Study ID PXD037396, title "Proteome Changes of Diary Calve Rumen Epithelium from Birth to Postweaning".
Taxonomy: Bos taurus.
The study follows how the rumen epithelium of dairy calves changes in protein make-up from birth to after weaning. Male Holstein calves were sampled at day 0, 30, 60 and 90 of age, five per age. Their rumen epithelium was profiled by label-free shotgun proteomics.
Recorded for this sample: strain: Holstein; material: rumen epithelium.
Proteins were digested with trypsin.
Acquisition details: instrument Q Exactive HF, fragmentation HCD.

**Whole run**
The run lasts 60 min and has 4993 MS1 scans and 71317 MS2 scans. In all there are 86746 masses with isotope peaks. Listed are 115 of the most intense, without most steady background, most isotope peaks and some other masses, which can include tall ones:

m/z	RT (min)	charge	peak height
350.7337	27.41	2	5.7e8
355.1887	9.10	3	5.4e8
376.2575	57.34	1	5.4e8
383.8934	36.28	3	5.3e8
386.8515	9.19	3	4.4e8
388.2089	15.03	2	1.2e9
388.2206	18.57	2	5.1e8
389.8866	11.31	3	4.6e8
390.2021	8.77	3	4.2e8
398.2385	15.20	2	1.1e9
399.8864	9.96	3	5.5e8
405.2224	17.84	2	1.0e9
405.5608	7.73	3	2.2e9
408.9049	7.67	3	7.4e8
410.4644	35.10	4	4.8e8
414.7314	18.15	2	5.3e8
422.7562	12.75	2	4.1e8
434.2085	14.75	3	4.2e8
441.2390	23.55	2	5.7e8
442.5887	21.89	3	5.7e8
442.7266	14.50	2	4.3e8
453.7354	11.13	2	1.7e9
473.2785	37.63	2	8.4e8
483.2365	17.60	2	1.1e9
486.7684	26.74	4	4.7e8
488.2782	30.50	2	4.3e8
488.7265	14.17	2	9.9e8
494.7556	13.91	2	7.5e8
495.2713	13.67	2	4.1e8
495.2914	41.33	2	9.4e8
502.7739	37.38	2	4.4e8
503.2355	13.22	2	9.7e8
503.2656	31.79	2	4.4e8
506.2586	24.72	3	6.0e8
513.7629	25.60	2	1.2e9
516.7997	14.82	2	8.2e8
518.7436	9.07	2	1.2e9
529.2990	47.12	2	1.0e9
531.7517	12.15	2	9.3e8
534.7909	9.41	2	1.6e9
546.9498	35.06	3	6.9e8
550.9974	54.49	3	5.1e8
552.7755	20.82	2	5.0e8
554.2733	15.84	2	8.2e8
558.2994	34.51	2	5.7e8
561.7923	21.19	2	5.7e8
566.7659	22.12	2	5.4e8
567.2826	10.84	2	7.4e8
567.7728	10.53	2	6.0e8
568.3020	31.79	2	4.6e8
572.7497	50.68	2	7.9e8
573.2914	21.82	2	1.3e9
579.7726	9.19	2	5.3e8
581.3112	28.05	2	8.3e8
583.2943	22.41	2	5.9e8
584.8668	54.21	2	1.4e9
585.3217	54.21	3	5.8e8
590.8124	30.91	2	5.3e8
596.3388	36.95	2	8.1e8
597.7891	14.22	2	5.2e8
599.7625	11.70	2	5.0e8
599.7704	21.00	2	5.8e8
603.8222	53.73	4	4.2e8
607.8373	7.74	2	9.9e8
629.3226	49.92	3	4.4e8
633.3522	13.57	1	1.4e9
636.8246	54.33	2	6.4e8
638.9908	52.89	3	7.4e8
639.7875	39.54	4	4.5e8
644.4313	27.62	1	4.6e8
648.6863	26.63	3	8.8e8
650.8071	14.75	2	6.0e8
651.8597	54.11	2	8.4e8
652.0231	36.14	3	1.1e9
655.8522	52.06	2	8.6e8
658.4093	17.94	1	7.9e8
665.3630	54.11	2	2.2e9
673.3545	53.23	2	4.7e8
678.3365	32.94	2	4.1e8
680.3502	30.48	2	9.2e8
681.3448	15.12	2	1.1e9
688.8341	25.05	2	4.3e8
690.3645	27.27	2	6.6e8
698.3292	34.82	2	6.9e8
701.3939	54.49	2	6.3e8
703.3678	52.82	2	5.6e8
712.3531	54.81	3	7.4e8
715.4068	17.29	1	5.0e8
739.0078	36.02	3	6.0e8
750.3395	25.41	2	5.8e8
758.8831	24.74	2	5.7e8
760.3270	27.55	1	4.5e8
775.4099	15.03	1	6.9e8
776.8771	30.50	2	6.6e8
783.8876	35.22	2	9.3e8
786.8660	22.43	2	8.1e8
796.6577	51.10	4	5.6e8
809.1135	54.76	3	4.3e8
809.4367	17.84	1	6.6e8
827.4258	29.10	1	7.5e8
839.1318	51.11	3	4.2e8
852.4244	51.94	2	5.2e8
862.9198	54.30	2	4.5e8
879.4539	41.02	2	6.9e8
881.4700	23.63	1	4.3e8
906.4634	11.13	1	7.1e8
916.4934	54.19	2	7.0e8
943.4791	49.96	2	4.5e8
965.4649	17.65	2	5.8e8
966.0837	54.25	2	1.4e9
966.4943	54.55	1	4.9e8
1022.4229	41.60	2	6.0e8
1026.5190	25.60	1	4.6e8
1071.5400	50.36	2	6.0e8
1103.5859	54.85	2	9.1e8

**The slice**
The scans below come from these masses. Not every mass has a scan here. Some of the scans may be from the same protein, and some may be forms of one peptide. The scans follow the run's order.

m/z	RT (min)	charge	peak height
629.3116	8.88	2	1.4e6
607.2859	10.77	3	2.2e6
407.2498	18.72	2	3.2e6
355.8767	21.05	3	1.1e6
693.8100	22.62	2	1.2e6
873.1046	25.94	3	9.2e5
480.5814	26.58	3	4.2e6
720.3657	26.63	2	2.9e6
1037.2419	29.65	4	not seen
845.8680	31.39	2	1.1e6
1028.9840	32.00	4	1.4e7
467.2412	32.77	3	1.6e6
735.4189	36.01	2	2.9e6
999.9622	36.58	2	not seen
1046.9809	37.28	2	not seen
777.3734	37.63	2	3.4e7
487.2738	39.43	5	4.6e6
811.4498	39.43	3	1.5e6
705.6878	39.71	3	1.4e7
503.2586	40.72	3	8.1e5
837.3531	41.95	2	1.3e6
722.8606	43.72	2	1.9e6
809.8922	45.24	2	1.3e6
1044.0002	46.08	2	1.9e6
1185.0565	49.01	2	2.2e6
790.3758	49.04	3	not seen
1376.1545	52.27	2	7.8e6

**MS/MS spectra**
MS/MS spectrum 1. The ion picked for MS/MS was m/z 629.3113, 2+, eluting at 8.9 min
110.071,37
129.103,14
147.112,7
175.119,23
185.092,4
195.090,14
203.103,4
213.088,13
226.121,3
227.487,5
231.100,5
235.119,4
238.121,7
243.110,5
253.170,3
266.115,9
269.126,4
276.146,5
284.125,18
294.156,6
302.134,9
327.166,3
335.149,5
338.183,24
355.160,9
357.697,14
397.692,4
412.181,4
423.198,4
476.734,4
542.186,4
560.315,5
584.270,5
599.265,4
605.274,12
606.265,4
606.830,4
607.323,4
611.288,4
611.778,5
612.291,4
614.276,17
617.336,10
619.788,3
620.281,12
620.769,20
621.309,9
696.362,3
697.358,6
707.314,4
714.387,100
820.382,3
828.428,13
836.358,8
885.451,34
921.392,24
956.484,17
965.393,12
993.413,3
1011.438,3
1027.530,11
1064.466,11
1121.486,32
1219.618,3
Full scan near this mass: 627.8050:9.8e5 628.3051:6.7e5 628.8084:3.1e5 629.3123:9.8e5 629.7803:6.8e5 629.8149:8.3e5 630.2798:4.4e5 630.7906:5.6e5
Assignments:
175.119: y1
203.103: a2
213.088: b2-H2O
231.100: b2
243.110: internal AGN
269.126: internal GNP
284.125: b3-H2O
302.134: b3
355.160: b4-H2O
357.697: y7(2+)
412.181: b5-H2O
560.315: y5
617.336: y6
697.358: y7-NH3
714.387: y7
828.428: y8
885.451: y9
956.484: y10
1027.530: y11
First choice: ETAAGNPGGQTVR (confident, 99%)

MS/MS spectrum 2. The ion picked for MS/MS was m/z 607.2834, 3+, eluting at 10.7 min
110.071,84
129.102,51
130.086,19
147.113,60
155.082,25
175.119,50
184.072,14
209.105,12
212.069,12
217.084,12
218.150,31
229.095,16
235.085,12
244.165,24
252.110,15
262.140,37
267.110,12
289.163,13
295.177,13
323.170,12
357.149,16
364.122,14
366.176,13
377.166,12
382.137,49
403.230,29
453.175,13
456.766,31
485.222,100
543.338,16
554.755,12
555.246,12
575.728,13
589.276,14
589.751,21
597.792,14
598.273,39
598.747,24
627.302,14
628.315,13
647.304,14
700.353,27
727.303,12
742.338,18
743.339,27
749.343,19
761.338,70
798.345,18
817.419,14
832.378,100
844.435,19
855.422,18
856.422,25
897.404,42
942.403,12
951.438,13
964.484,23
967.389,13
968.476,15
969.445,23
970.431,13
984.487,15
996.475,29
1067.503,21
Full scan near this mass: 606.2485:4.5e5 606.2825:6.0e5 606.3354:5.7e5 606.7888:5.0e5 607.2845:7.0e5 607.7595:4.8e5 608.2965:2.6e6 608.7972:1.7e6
Assignments: none made
First choice: not identified

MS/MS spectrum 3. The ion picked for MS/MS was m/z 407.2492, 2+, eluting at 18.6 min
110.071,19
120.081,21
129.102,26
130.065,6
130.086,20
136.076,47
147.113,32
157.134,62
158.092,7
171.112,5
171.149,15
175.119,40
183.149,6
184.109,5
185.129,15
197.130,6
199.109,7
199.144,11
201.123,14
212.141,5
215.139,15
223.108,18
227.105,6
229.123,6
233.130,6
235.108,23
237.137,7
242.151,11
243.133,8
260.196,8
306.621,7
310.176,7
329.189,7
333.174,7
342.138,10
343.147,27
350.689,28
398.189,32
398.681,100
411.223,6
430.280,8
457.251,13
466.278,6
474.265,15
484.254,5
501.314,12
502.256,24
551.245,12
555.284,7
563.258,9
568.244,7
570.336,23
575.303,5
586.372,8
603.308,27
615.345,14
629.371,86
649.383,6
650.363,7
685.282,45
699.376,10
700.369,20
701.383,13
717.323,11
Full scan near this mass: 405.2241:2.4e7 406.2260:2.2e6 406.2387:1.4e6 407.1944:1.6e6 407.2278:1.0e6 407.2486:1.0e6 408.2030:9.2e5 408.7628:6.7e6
Assignments:
157.134: a2
158.092: y1-NH3
175.119: y1
185.129: b2
242.151: b3
430.280: y4
501.314: y5
629.371: y7
First choice: AIGAALAAR (confident, 99%)

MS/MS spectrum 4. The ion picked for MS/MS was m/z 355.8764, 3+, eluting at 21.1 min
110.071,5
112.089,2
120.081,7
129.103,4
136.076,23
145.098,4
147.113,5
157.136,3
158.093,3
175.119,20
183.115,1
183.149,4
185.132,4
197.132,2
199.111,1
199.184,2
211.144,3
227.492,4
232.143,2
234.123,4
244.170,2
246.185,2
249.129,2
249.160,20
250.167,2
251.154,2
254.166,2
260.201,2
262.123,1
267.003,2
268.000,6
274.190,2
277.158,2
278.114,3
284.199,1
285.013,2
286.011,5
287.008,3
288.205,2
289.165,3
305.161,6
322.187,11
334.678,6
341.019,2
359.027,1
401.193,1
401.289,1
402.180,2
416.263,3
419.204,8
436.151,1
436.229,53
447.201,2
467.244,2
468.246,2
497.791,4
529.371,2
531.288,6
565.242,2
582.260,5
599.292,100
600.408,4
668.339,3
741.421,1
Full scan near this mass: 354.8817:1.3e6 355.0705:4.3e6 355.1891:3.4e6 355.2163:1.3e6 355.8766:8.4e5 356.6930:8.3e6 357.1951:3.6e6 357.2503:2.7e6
Assignments:
158.093: y1-NH3
175.119: y1
288.205: y2
401.289: y3
497.791: y8(2+)
741.421: y6
First choice: APRPQDLIR (probable, 90%)

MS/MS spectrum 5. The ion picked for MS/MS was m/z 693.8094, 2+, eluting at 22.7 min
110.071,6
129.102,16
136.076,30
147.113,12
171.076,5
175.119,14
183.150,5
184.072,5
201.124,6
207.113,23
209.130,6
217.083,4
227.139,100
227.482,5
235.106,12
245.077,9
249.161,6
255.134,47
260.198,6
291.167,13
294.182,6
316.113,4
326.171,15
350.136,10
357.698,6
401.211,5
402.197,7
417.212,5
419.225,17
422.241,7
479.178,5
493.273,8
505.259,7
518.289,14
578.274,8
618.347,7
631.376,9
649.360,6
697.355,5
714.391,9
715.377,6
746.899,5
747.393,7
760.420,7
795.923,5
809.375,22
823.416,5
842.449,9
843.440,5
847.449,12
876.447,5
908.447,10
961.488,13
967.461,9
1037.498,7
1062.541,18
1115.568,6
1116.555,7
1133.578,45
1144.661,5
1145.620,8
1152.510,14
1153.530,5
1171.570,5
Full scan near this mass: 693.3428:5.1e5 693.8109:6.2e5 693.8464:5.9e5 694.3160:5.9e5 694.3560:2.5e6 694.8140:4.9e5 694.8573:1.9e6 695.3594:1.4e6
Assignments:
129.102: y1-H2O
136.076: immonium Y
147.113: y1
207.113: a2
235.106: b2
294.182: y2
316.113: internal ADE
350.136: b3
422.241: y4
479.178: b4
493.273: y5
809.375: y8
908.447: y9
1037.498: y10
1152.510: y11
First choice: YADEVNSDAGAFK (confident, 99%)

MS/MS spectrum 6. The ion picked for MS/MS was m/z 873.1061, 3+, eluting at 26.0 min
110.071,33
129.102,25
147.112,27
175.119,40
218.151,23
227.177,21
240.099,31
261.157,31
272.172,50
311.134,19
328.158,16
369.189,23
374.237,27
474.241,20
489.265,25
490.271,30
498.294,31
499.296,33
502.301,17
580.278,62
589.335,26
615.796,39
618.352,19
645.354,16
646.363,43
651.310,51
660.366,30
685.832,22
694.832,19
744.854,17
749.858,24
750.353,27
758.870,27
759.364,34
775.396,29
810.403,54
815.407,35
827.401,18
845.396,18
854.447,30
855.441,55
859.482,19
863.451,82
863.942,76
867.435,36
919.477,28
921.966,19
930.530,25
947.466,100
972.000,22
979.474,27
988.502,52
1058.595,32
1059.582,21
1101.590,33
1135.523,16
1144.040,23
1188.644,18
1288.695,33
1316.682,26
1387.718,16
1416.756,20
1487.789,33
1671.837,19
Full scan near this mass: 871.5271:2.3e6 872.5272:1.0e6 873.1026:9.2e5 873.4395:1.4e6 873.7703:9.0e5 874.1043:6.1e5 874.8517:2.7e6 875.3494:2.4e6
Assignments:
110.071: immonium H
129.102: y1-H2O
147.112: y1
218.151: y2
369.189: b3
474.241: b8(2+)
502.301: y5
580.278: b10(2+)
589.335: y6
615.796: b11(2+)
651.310: b12(2+)
660.366: y7
685.832: b13-H2O(2+)
694.832: b13(2+)
749.858: b14-H2O(2+)
750.353: b14-NH3(2+)
758.870: b14(2+)
775.396: y8
810.403: b7
815.407: b15(2+)
827.401: y17-NH3(2+)
867.435: p-NH3(3+)
919.477: a8
921.966: b17(2+)
947.466: b8
979.474: b18(2+)
988.502: y10
1101.590: y11
1135.523: b22-NH3(2+)
1144.040: b22(2+)
1316.682: y13
1387.718: y14
First choice: RPDVVENHPDAASQLNVDASGNLAK (confident, 99%)

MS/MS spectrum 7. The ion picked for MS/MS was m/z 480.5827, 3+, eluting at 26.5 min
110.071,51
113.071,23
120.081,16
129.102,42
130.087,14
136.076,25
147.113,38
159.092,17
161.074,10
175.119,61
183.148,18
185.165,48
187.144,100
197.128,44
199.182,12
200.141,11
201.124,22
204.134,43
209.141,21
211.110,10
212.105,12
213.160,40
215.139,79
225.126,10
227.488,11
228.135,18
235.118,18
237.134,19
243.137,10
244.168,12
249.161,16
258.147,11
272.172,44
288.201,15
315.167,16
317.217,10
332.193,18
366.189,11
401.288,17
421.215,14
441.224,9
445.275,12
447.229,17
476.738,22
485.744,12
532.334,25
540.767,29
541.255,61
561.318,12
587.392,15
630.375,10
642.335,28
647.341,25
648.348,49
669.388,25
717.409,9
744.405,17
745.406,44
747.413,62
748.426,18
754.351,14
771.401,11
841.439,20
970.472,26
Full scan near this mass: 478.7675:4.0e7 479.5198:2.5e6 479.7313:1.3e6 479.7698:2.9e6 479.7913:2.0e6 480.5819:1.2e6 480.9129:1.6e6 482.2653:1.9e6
Assignments:
110.071: immonium H
175.119: y1
215.139: a2
225.126: b2-H2O
243.137: b2
288.201: y2
401.288: y3
421.215: y7(2+)
476.738: y8-H2O(2+)
485.744: y8(2+)
532.334: y4
540.767: y9-H2O(2+)
541.255: y9-NH3(2+)
647.341: y11-NH3(2+)
669.388: y5
841.439: y7
970.472: y8
First choice: EIVQEGDHMIIR (confident, 99%)

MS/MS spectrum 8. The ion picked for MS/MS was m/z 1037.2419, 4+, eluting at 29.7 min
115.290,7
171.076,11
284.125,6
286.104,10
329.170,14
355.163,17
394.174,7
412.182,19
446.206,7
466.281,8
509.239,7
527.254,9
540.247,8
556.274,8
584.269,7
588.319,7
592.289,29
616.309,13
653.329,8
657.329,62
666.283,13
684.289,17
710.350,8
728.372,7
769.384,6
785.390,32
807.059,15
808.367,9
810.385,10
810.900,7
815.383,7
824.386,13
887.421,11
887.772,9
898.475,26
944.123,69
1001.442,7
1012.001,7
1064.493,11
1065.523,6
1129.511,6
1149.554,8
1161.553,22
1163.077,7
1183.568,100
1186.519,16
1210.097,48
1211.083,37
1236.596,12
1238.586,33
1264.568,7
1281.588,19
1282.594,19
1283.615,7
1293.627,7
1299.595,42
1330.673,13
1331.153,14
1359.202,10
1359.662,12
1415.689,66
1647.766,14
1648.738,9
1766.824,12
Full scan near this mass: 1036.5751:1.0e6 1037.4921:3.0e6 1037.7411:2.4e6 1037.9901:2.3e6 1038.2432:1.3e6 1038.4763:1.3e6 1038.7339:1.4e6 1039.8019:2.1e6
Assignments: none made
First choice: none found

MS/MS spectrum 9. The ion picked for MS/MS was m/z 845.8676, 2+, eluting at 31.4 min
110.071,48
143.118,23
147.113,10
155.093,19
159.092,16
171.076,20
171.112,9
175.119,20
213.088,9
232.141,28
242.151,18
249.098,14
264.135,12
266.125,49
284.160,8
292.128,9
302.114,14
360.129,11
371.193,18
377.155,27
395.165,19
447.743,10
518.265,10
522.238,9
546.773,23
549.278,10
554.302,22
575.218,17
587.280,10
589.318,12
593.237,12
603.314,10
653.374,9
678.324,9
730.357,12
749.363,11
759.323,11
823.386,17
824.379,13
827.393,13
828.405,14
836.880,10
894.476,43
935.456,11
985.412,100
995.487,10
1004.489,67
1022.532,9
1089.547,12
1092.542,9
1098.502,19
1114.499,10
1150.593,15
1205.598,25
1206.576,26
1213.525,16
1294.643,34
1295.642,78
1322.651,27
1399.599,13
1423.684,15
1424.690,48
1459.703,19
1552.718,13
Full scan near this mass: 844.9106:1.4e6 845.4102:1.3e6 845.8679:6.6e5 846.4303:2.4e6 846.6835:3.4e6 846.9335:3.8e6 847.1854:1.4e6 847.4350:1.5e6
Assignments:
110.071: immonium H
159.092: immonium W
175.119: y1
264.135: a2
292.128: b2
575.218: b4-H2O
593.237: b4
759.323: y6
985.412: y8
1098.502: y9
1213.525: y10
1399.599: y11
First choice: QYWDIPEGTEC[+57.0215]HR (confident, 99%)

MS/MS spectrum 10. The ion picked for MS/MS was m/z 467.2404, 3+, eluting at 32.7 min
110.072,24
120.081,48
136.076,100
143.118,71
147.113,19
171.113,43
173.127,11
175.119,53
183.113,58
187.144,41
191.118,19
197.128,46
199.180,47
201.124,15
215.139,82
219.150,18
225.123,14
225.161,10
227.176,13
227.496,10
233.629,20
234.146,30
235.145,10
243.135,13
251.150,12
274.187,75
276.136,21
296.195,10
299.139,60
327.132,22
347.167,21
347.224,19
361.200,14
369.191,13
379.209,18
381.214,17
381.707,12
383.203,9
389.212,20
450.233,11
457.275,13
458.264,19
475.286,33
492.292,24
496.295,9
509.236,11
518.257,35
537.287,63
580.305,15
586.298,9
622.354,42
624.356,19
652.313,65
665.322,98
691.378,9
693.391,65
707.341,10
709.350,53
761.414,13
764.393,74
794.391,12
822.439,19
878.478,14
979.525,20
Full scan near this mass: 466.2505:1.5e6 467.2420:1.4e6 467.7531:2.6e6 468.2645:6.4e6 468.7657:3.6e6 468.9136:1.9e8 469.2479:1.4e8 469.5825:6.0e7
Assignments:
110.072: immonium H
175.119: y1
183.113: a2
381.214: y6(2+)
496.295: y4
586.298: y10-H2O(2+)
624.356: y5
761.414: y6
First choice: [-17.0265]-QVEDALHQLHAR (probable, 90%)
Likely also present: GIVFEDVR, charge 2, m/z 467.75; its peaks: b2 171.113, y2 274.187, y3 389.212, y4 518.257, y5 665.322, y6 764.393

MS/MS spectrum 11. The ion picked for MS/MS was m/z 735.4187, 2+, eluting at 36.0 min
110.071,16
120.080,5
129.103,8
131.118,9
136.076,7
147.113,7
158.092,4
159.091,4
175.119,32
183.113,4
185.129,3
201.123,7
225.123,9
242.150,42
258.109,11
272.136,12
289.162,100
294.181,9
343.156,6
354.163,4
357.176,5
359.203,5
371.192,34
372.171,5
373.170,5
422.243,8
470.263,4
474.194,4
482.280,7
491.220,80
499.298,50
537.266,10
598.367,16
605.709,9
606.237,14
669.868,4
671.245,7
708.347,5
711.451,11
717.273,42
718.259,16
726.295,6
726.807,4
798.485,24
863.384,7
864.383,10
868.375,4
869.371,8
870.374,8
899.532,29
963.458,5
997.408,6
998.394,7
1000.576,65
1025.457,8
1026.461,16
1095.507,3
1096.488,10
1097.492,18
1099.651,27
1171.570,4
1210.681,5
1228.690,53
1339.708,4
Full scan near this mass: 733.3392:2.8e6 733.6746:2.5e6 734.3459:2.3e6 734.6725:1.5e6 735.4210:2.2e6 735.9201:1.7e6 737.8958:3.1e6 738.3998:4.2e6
Assignments:
158.092: y1-NH3
175.119: y1
183.113: internal VT-H2O
201.123: internal VT
225.123: b2-NH3
242.150: b2
258.109: internal QE
354.163: b3-NH3
357.176: internal QEV
371.192: b3
470.263: b4
499.298: y5
598.367: y6
669.868: y13-H2O(2+)
711.451: y7
798.485: y8
899.532: y9
1000.576: y10
1099.651: y11
1210.681: y12-H2O
1228.690: y12
First choice: IQEVTTSLVPGAVR (confident, 99%)

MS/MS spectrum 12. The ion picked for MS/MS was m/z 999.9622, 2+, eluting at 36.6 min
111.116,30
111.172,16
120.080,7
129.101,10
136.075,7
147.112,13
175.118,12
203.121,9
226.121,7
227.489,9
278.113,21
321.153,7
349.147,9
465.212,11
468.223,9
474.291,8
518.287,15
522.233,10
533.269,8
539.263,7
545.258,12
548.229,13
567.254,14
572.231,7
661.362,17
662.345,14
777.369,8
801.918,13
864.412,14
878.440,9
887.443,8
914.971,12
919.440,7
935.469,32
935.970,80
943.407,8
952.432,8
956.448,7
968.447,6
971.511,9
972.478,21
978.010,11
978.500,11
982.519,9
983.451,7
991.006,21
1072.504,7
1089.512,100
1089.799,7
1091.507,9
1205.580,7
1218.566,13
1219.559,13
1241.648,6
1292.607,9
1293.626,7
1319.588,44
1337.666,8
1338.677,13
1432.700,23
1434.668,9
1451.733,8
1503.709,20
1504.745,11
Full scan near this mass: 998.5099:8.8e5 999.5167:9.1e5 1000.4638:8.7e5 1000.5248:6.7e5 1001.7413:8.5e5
Assignments:
120.080: immonium F
129.101: y1-H2O
147.112: y1
474.291: y4
919.440: y8
1205.580: y11
1292.607: y12
First choice: MFVEEASTGQEC[+57.0215]GVVLDK (probable, 90%)

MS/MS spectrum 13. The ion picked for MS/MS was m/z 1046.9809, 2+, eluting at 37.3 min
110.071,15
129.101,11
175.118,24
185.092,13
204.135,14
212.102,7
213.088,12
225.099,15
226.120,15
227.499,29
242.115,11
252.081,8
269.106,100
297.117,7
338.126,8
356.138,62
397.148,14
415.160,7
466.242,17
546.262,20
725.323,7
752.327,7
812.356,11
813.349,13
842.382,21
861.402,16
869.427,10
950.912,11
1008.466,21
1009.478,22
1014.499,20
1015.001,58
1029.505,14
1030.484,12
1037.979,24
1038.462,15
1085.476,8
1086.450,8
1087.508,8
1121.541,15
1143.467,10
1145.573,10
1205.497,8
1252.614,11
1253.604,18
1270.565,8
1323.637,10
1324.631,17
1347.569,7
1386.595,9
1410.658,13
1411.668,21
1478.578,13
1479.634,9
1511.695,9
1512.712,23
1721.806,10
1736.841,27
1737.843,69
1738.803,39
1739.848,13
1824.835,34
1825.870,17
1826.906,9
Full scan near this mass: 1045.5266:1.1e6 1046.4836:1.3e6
Assignments:
110.071: immonium H
175.118: y1
269.106: b2
338.126: b3-H2O
356.138: b3
546.262: y5
861.402: y8
950.912: b18-NH3(2+)
1008.466: y9
1009.478: y9 isotope
1037.979: p-NH3(2+)
1121.541: y10
1252.614: y11
1323.637: y12
1324.631: y12 isotope
1410.658: y13
1411.668: y13 isotope
1511.695: y14
1736.841: y16
1737.843: y16 isotope
First choice: MHSPQTSAMLFTVDNEAGR via the M+1 peak (possible, 50%); MHSPQ[+0.9840]TSAMLFTVDNEAGR (unlikely, 35%)
The extra dalton could be deamidation or an isotope peak.

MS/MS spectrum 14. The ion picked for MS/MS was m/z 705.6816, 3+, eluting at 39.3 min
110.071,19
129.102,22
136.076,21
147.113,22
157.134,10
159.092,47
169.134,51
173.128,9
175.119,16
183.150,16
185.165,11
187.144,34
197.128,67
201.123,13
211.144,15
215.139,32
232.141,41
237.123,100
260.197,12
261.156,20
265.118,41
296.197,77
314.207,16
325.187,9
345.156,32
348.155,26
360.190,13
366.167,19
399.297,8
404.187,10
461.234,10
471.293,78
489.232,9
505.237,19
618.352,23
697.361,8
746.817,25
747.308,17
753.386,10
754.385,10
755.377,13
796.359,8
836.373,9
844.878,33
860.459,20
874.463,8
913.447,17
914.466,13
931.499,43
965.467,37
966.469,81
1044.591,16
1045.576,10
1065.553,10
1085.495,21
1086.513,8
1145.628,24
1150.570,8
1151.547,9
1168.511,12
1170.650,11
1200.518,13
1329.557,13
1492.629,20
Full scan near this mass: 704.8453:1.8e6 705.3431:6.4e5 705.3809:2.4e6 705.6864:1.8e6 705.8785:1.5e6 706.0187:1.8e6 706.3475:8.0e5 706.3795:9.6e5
Assignments:
110.071: immonium H
136.076: immonium Y
175.119: y1
187.144: a2
197.128: b2-H2O
215.139: b2
232.141: y2
296.197: b3-H2O
314.207: b3
360.190: internal PVY
404.187: y4
489.232: internal PVYE
505.237: y5
746.817: y14(2+)
755.377: y7
796.359: y15(2+)
836.373: y16-NH3(2+)
844.878: y16(2+)
913.447: y9
1085.495: y11
1200.518: y12
1329.557: y13
1492.629: y14
First choice: ITVIPVYEDGDGTHLTGN[+0.9840]GR (confident, 99%)

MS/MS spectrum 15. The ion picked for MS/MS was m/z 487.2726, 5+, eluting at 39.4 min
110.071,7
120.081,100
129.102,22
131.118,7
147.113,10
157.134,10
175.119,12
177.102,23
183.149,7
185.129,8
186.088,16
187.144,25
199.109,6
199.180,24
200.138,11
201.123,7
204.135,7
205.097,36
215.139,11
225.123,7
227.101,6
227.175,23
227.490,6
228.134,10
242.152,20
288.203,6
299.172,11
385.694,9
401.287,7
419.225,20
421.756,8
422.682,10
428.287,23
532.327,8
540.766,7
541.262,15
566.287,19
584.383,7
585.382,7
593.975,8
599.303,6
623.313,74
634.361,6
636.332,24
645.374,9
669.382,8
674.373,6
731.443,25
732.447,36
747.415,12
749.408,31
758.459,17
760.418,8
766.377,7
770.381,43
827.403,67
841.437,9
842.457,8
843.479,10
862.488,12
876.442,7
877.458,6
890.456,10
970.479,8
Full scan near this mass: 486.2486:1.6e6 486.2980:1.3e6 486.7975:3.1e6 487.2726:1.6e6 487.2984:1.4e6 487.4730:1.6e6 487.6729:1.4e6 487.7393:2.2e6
Compared with scan 7, this peptide measures about 992.60 Da heavier. Recurring here: that scan's y1, y2, y3, y4, y5, y7 and y8.
Assignments:
110.071: immonium H
157.134: a2
175.119: y1
185.129: b2
288.203: y2
299.172: b3
401.287: y3
532.327: y4
540.766: y9-H2O(2+)
541.262: y9-NH3(2+)
593.975: y15(3+)
599.303: y10(2+)
669.382: y5
674.373: y17(3+)
841.437: y7
890.456: y15(2+)
970.479: y8
First choice: IANLLKPDKEIVQEGDHMIIR (probable, 90%)
Likely also present: FGFGFGGTGK, charge 2, m/z 487.74; its peaks: y1 147.113, y2 204.135, b2 205.097, y5 419.225, y7 623.313, y8 770.381, y9 827.403

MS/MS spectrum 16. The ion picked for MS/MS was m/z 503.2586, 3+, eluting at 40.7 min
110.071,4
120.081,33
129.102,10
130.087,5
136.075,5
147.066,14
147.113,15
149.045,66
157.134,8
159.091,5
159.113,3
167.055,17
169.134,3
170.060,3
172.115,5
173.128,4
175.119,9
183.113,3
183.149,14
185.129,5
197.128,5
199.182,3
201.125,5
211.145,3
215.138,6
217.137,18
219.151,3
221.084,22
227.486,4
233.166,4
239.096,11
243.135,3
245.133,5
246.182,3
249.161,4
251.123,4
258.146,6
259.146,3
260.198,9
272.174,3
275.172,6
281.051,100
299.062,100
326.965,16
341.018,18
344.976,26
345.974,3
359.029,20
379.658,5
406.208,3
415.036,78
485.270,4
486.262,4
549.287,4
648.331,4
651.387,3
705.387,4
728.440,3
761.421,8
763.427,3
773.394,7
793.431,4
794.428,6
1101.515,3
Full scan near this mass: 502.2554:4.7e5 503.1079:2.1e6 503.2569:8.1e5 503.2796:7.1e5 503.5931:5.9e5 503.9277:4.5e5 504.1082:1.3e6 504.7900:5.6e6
Assignments:
110.071: immonium H
120.081: immonium F
129.102: y1-H2O
130.087: y1-NH3
147.113: y1
260.198: y2
379.658: b6(2+)
651.387: y5
1101.515: b9
First choice: FDKDHDVMLFLK (probable, 90%)

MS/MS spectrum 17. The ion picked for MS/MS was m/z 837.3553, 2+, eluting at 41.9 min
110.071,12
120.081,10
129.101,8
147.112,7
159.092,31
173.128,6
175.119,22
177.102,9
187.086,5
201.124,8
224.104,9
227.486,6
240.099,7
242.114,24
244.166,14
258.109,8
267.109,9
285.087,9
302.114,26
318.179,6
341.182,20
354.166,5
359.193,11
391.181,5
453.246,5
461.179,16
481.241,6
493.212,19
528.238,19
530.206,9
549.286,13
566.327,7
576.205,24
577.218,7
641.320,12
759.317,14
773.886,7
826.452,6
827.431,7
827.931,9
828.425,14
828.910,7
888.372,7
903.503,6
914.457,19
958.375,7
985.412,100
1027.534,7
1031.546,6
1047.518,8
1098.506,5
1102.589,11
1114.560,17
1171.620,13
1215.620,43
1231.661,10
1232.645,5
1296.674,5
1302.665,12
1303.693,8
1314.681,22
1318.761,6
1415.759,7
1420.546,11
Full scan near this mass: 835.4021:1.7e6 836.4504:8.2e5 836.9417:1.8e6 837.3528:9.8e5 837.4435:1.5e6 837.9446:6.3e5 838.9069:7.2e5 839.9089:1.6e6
Against scan 9, this peptide measures about 17.02 Da lighter. The peaks in common include scan 9's y1, y6, y8 and y9. Moved by the same mass: that scan's b4 to 576.205.
Assignments:
110.071: immonium H
159.092: immonium W
175.119: y1
461.179: b3
493.212: y8(2+)
576.205: b4
759.317: y6
888.372: y7
985.412: y8
1098.506: y9
First choice: [-17.0265]-QYWDIPEGTEC[+57.0215]HR (confident, 99%)
Likely also present: GTTVVTSLSSVLHDEK, charge 2, m/z 836.94; its peaks: y1 147.112, b4 359.193, y3 391.181, y4 528.238, y5 641.320, y8 914.457, y9 1027.534, y11 1215.620, y12 1314.681

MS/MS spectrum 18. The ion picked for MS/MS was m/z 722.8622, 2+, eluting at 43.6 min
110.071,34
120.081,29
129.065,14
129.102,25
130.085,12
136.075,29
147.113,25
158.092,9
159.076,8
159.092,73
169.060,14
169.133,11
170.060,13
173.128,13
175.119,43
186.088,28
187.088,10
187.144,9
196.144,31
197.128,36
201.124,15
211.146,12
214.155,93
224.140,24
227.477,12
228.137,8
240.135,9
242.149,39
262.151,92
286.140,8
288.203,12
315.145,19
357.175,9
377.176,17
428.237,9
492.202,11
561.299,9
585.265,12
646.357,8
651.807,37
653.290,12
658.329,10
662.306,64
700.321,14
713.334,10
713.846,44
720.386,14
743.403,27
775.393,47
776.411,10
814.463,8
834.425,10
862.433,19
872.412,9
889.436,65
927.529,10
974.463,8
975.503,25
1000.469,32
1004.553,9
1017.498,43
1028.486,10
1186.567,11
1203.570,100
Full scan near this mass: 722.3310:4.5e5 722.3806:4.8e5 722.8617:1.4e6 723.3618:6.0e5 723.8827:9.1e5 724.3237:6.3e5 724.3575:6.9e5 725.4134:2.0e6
Assignments:
158.092: y1-NH3
159.092: immonium W
175.119: y1
214.155: a2
224.140: b2-H2O
242.149: b2
262.151: y2
286.140: internal GLD
315.145: internal WQ
377.176: y3
428.237: b3
492.202: y4
662.306: y6
713.846: p-H2O(2+)
775.393: y7
872.412: y8-NH3
889.436: y8
1000.469: y9-NH3
1017.498: y9
1186.567: y10-NH3
1203.570: y10
First choice: QIWQNLGLDDSR (confident, 99%)

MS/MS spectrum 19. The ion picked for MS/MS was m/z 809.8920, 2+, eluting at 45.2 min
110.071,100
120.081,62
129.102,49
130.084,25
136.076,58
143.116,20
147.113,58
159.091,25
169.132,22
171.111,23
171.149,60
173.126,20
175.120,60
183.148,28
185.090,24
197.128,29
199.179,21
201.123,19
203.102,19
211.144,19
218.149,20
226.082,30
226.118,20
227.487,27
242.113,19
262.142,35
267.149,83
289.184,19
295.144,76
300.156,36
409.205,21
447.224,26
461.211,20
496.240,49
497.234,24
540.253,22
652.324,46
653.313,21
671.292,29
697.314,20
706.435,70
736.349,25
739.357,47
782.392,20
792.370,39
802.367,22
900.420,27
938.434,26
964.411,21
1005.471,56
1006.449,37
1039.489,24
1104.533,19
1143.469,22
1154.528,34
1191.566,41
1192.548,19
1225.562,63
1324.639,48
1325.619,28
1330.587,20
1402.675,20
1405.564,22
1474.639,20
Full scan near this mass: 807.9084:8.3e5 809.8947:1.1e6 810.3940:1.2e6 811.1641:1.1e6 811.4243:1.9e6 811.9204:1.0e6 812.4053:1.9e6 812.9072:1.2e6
Assignments:
120.081: immonium F
129.102: y1-H2O
130.084: y1-NH3
147.113: y1
201.123: y2-NH3
218.149: y2
267.149: a2
289.184: y3
295.144: b2
461.211: y9-NH3(2+)
736.349: y14(2+)
1039.489: y10
1154.528: y11
1225.562: y12
1324.639: y13
1330.587: b12
First choice: FFVADTANEALEAAK plus a sodium ion in place of a proton (+21.982 Da), site not determined (probable, 90%)

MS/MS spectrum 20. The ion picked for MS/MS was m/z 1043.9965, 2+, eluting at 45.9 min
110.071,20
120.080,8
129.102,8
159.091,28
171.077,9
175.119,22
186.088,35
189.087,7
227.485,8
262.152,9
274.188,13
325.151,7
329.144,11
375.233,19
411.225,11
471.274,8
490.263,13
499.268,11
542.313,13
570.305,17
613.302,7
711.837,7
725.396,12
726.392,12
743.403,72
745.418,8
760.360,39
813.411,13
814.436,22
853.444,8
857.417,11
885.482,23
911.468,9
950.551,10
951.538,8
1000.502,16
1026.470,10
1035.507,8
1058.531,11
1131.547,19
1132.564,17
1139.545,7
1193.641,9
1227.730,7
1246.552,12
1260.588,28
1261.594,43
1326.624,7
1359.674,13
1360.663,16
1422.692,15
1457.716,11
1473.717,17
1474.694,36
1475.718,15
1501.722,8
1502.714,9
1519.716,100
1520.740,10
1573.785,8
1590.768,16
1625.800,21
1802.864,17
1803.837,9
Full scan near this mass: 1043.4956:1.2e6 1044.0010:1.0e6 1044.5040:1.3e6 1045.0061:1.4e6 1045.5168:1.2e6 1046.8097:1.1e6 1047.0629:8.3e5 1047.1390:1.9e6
Assignments:
110.071: immonium H
120.080: immonium F
129.102: y1-H2O
159.091: immonium W
171.077: b2-H2O
189.087: b2
411.225: y3
570.305: y9-H2O(2+)
813.411: y14(2+)
911.468: y7
1058.531: y8
1246.552: b12-NH3
1457.716: y12
1625.800: y14
First choice: TSWSPAGENVFSYHITYK (probable, 90%)
Likely also present: GQVGGDVNVEMDAAPGVDLSR, charge 2, m/z 1043.50; its peaks: y1 175.119, b2 186.088, y2 262.152, y4 490.263, y7 743.403, y9 885.482, y11 1131.547, y12 1260.588

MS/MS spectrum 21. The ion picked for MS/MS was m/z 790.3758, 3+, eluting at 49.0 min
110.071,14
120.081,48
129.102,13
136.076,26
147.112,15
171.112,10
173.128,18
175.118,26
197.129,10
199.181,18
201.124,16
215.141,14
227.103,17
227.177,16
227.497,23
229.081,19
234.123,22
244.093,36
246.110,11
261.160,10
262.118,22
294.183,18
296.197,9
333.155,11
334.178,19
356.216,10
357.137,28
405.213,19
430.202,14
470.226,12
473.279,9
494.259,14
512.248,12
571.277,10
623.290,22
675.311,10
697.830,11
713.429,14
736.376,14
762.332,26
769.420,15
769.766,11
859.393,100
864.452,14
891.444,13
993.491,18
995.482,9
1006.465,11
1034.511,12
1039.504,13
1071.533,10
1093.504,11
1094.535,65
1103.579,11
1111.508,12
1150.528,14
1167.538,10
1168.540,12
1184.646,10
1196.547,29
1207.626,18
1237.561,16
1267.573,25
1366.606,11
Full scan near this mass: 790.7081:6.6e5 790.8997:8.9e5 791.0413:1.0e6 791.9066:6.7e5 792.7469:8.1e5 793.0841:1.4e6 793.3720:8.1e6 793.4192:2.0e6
Assignments:
120.081: immonium F
136.076: immonium Y
175.118: y1
234.123: a2
262.118: b2
333.155: b3
405.213: internal FASV
430.202: y7(2+)
512.248: y4
675.311: y5
762.332: y6
859.393: y7
1006.465: y8
1093.504: y9
1150.528: y10
1237.561: y11
1366.606: y12
First choice: NFASVQGVSLESGSFPSYSSYR (confident, 99%)

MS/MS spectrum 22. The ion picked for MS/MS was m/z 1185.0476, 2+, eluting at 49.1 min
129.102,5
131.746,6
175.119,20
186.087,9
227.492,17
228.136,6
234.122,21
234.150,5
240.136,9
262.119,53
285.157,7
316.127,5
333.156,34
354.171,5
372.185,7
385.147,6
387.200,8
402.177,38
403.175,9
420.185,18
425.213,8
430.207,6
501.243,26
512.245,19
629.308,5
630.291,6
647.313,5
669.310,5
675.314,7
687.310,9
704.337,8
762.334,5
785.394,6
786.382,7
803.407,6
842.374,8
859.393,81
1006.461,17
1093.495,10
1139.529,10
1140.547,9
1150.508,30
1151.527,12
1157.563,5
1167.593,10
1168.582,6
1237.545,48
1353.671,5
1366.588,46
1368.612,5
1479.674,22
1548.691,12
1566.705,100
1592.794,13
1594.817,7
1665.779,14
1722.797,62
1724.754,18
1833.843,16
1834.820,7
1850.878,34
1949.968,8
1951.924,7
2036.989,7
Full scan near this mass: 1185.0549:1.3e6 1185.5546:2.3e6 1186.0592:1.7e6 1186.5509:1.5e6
The same neutral mass as scan 21, at another charge and at about the same time. Shared peaks include that scan's y5, y6, y7, y8, y9, y10, y11 and y12.
Assignments:
175.119: y1
186.087: internal QG
228.136: internal VQ
234.122: a2
262.119: b2
285.157: internal VQG
316.127: b3-NH3
333.156: b3
372.185: internal SVQG
402.177: b4-H2O
420.185: b4
425.213: y3
501.243: b5-H2O
512.245: y4
629.308: b6-H2O
630.291: b6-NH3
647.313: b6
675.314: y5
687.310: b7-NH3
704.337: b7
762.334: y6
785.394: b8-H2O
786.382: b8-NH3
803.407: b8
842.374: y7-NH3
859.393: y7
1006.461: y8
1093.495: y9
1150.508: y10
1237.545: y11
1366.588: y12
1479.674: y13
1548.691: y14-H2O
1566.705: y14
1665.779: y15
1722.797: y16
1833.843: y17-NH3
First choice: NFASVQGVSLESGSFPSYSSYR (confident, 99%)

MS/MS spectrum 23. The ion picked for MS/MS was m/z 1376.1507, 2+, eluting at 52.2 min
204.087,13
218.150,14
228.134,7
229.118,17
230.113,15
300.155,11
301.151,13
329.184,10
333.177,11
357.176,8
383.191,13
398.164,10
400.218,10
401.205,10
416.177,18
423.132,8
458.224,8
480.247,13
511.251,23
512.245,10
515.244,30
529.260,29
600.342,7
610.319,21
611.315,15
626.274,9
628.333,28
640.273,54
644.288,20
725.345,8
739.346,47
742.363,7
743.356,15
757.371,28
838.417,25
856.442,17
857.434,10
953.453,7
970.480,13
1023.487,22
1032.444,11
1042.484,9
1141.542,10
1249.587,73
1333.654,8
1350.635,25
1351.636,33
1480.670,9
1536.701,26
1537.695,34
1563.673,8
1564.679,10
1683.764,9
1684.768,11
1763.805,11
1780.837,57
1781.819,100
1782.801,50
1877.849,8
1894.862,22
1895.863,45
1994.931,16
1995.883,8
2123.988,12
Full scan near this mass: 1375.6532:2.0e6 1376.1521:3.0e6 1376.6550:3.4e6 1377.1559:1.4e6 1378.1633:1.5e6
Assignments:
218.150: y2
228.134: internal QV
229.118: b2
230.113: internal TQ
300.155: b3
301.151: internal ATQ
329.184: internal TQV
333.177: y3
357.176: internal QVE
383.191: b4-H2O
400.218: internal ATQV
401.205: b4
416.177: internal DATQ
423.132: internal C[+57.0215]FD
458.224: internal TQVE
480.247: y4
511.251: b5-H2O
529.260: b5
610.319: b6-H2O
628.333: b6
640.273: y5
739.346: y6
757.371: b7
838.417: y7
856.442: b8
953.453: b9-NH3
970.480: b9
1023.487: y9
1249.587: y11
1350.635: y12
1351.636: y12 isotope
1536.701: y14
1537.695: y14 isotope
1683.764: y15
1684.768: y15 isotope
1763.805: y16-NH3
1780.837: y16
1877.849: y17-NH3
1894.862: y17
1895.863: b18-NH3
1994.931: b19-NH3
First choice: IDATQVEVNPFGETPEGQVVC[+57.0215]FDAK via the M+1 peak (likely, 80%)

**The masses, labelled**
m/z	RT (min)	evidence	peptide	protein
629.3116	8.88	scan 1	ETAAGNPGGQTVR	CAD
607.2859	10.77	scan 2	not assigned	-
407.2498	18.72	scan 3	AIGAALAAR	ALDH4A1
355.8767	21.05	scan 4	APRPQDLIR	SRP68
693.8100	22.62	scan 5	YADEVNSDAGAFK	SRP68
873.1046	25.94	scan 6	RPDVVENHPDAASQLNVDASGNLAK	MAT2B
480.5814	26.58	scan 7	EIVQEGDHMIIR	RBP1
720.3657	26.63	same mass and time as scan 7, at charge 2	EIVQEGDHMIIR	RBP1
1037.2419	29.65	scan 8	not assigned	-
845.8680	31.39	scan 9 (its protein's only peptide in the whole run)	QYWDIPEGTEC[+57.0215]HR	NDUFA11 (rests on one peptide)
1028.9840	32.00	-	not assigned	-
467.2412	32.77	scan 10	[-17.0265]-QVEDALHQLHAR	PSMD9
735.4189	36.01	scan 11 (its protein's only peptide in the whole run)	IQEVTTSLVPGAVR	RETN (rests on one peptide)
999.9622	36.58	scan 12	MFVEEASTGQEC[+57.0215]GVVLDK	AARS1
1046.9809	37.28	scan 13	MHSPQTSAMLFTVDNEAGR via the M+1 peak (uncertain)	AARS1
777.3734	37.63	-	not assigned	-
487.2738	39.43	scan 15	IANLLKPDKEIVQEGDHMIIR	RBP1
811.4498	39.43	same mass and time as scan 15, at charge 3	IANLLKPDKEIVQEGDHMIIR	RBP1
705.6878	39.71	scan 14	ITVIPVYEDGDGTHLTGN[+0.9840]GR	COL12A1
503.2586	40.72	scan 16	FDKDHDVMLFLK	USP7
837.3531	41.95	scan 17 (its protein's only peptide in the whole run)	[-17.0265]-QYWDIPEGTEC[+57.0215]HR	NDUFA11 (rests on one peptide)
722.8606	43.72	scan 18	QIWQNLGLDDSR	AARS1
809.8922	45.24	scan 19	FFVADTANEALEAAK, carrying a sodium ion in place of a proton (+21.982 Da) at an undetermined site	SUCLG2
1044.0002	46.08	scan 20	TSWSPAGENVFSYHITYK	COL12A1
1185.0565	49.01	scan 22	NFASVQGVSLESGSFPSYSSYR	COL12A1
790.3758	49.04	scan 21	NFASVQGVSLESGSFPSYSSYR	COL12A1
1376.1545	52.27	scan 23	IDATQVEVNPFGETPEGQVVC[+57.0215]FDAK via the M+1 peak (uncertain)	SUCLG2, if the peptide is right

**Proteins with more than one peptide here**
- Scans 4 and 5: 2 peptides of Signal recognition particle subunit SRP68 (SRP68, A0A3Q1LNK7). These scans cover residues 418-426 and 492-504 of its 626 residues.
- Scans 7 and 15: 2 peptides of Retinol-binding protein 1 (RBP1, P02694). These scans cover residues 33-53 of its 135 residues.
- Scans 12, 13 and 18: 3 peptides of Alanine--tRNA ligase (AARS1, A0AAA9T5V4). These scans cover residues 221-232, 581-598 and 947-965 of its 1035 residues.
- Scans 14, 20, 21 and 22: 3 peptides of Collagen alpha-1(XII) chain (COL12A1, F1N401). These scans cover residues 650-667, 2095-2114 and 2535-2556 of its 3065 residues.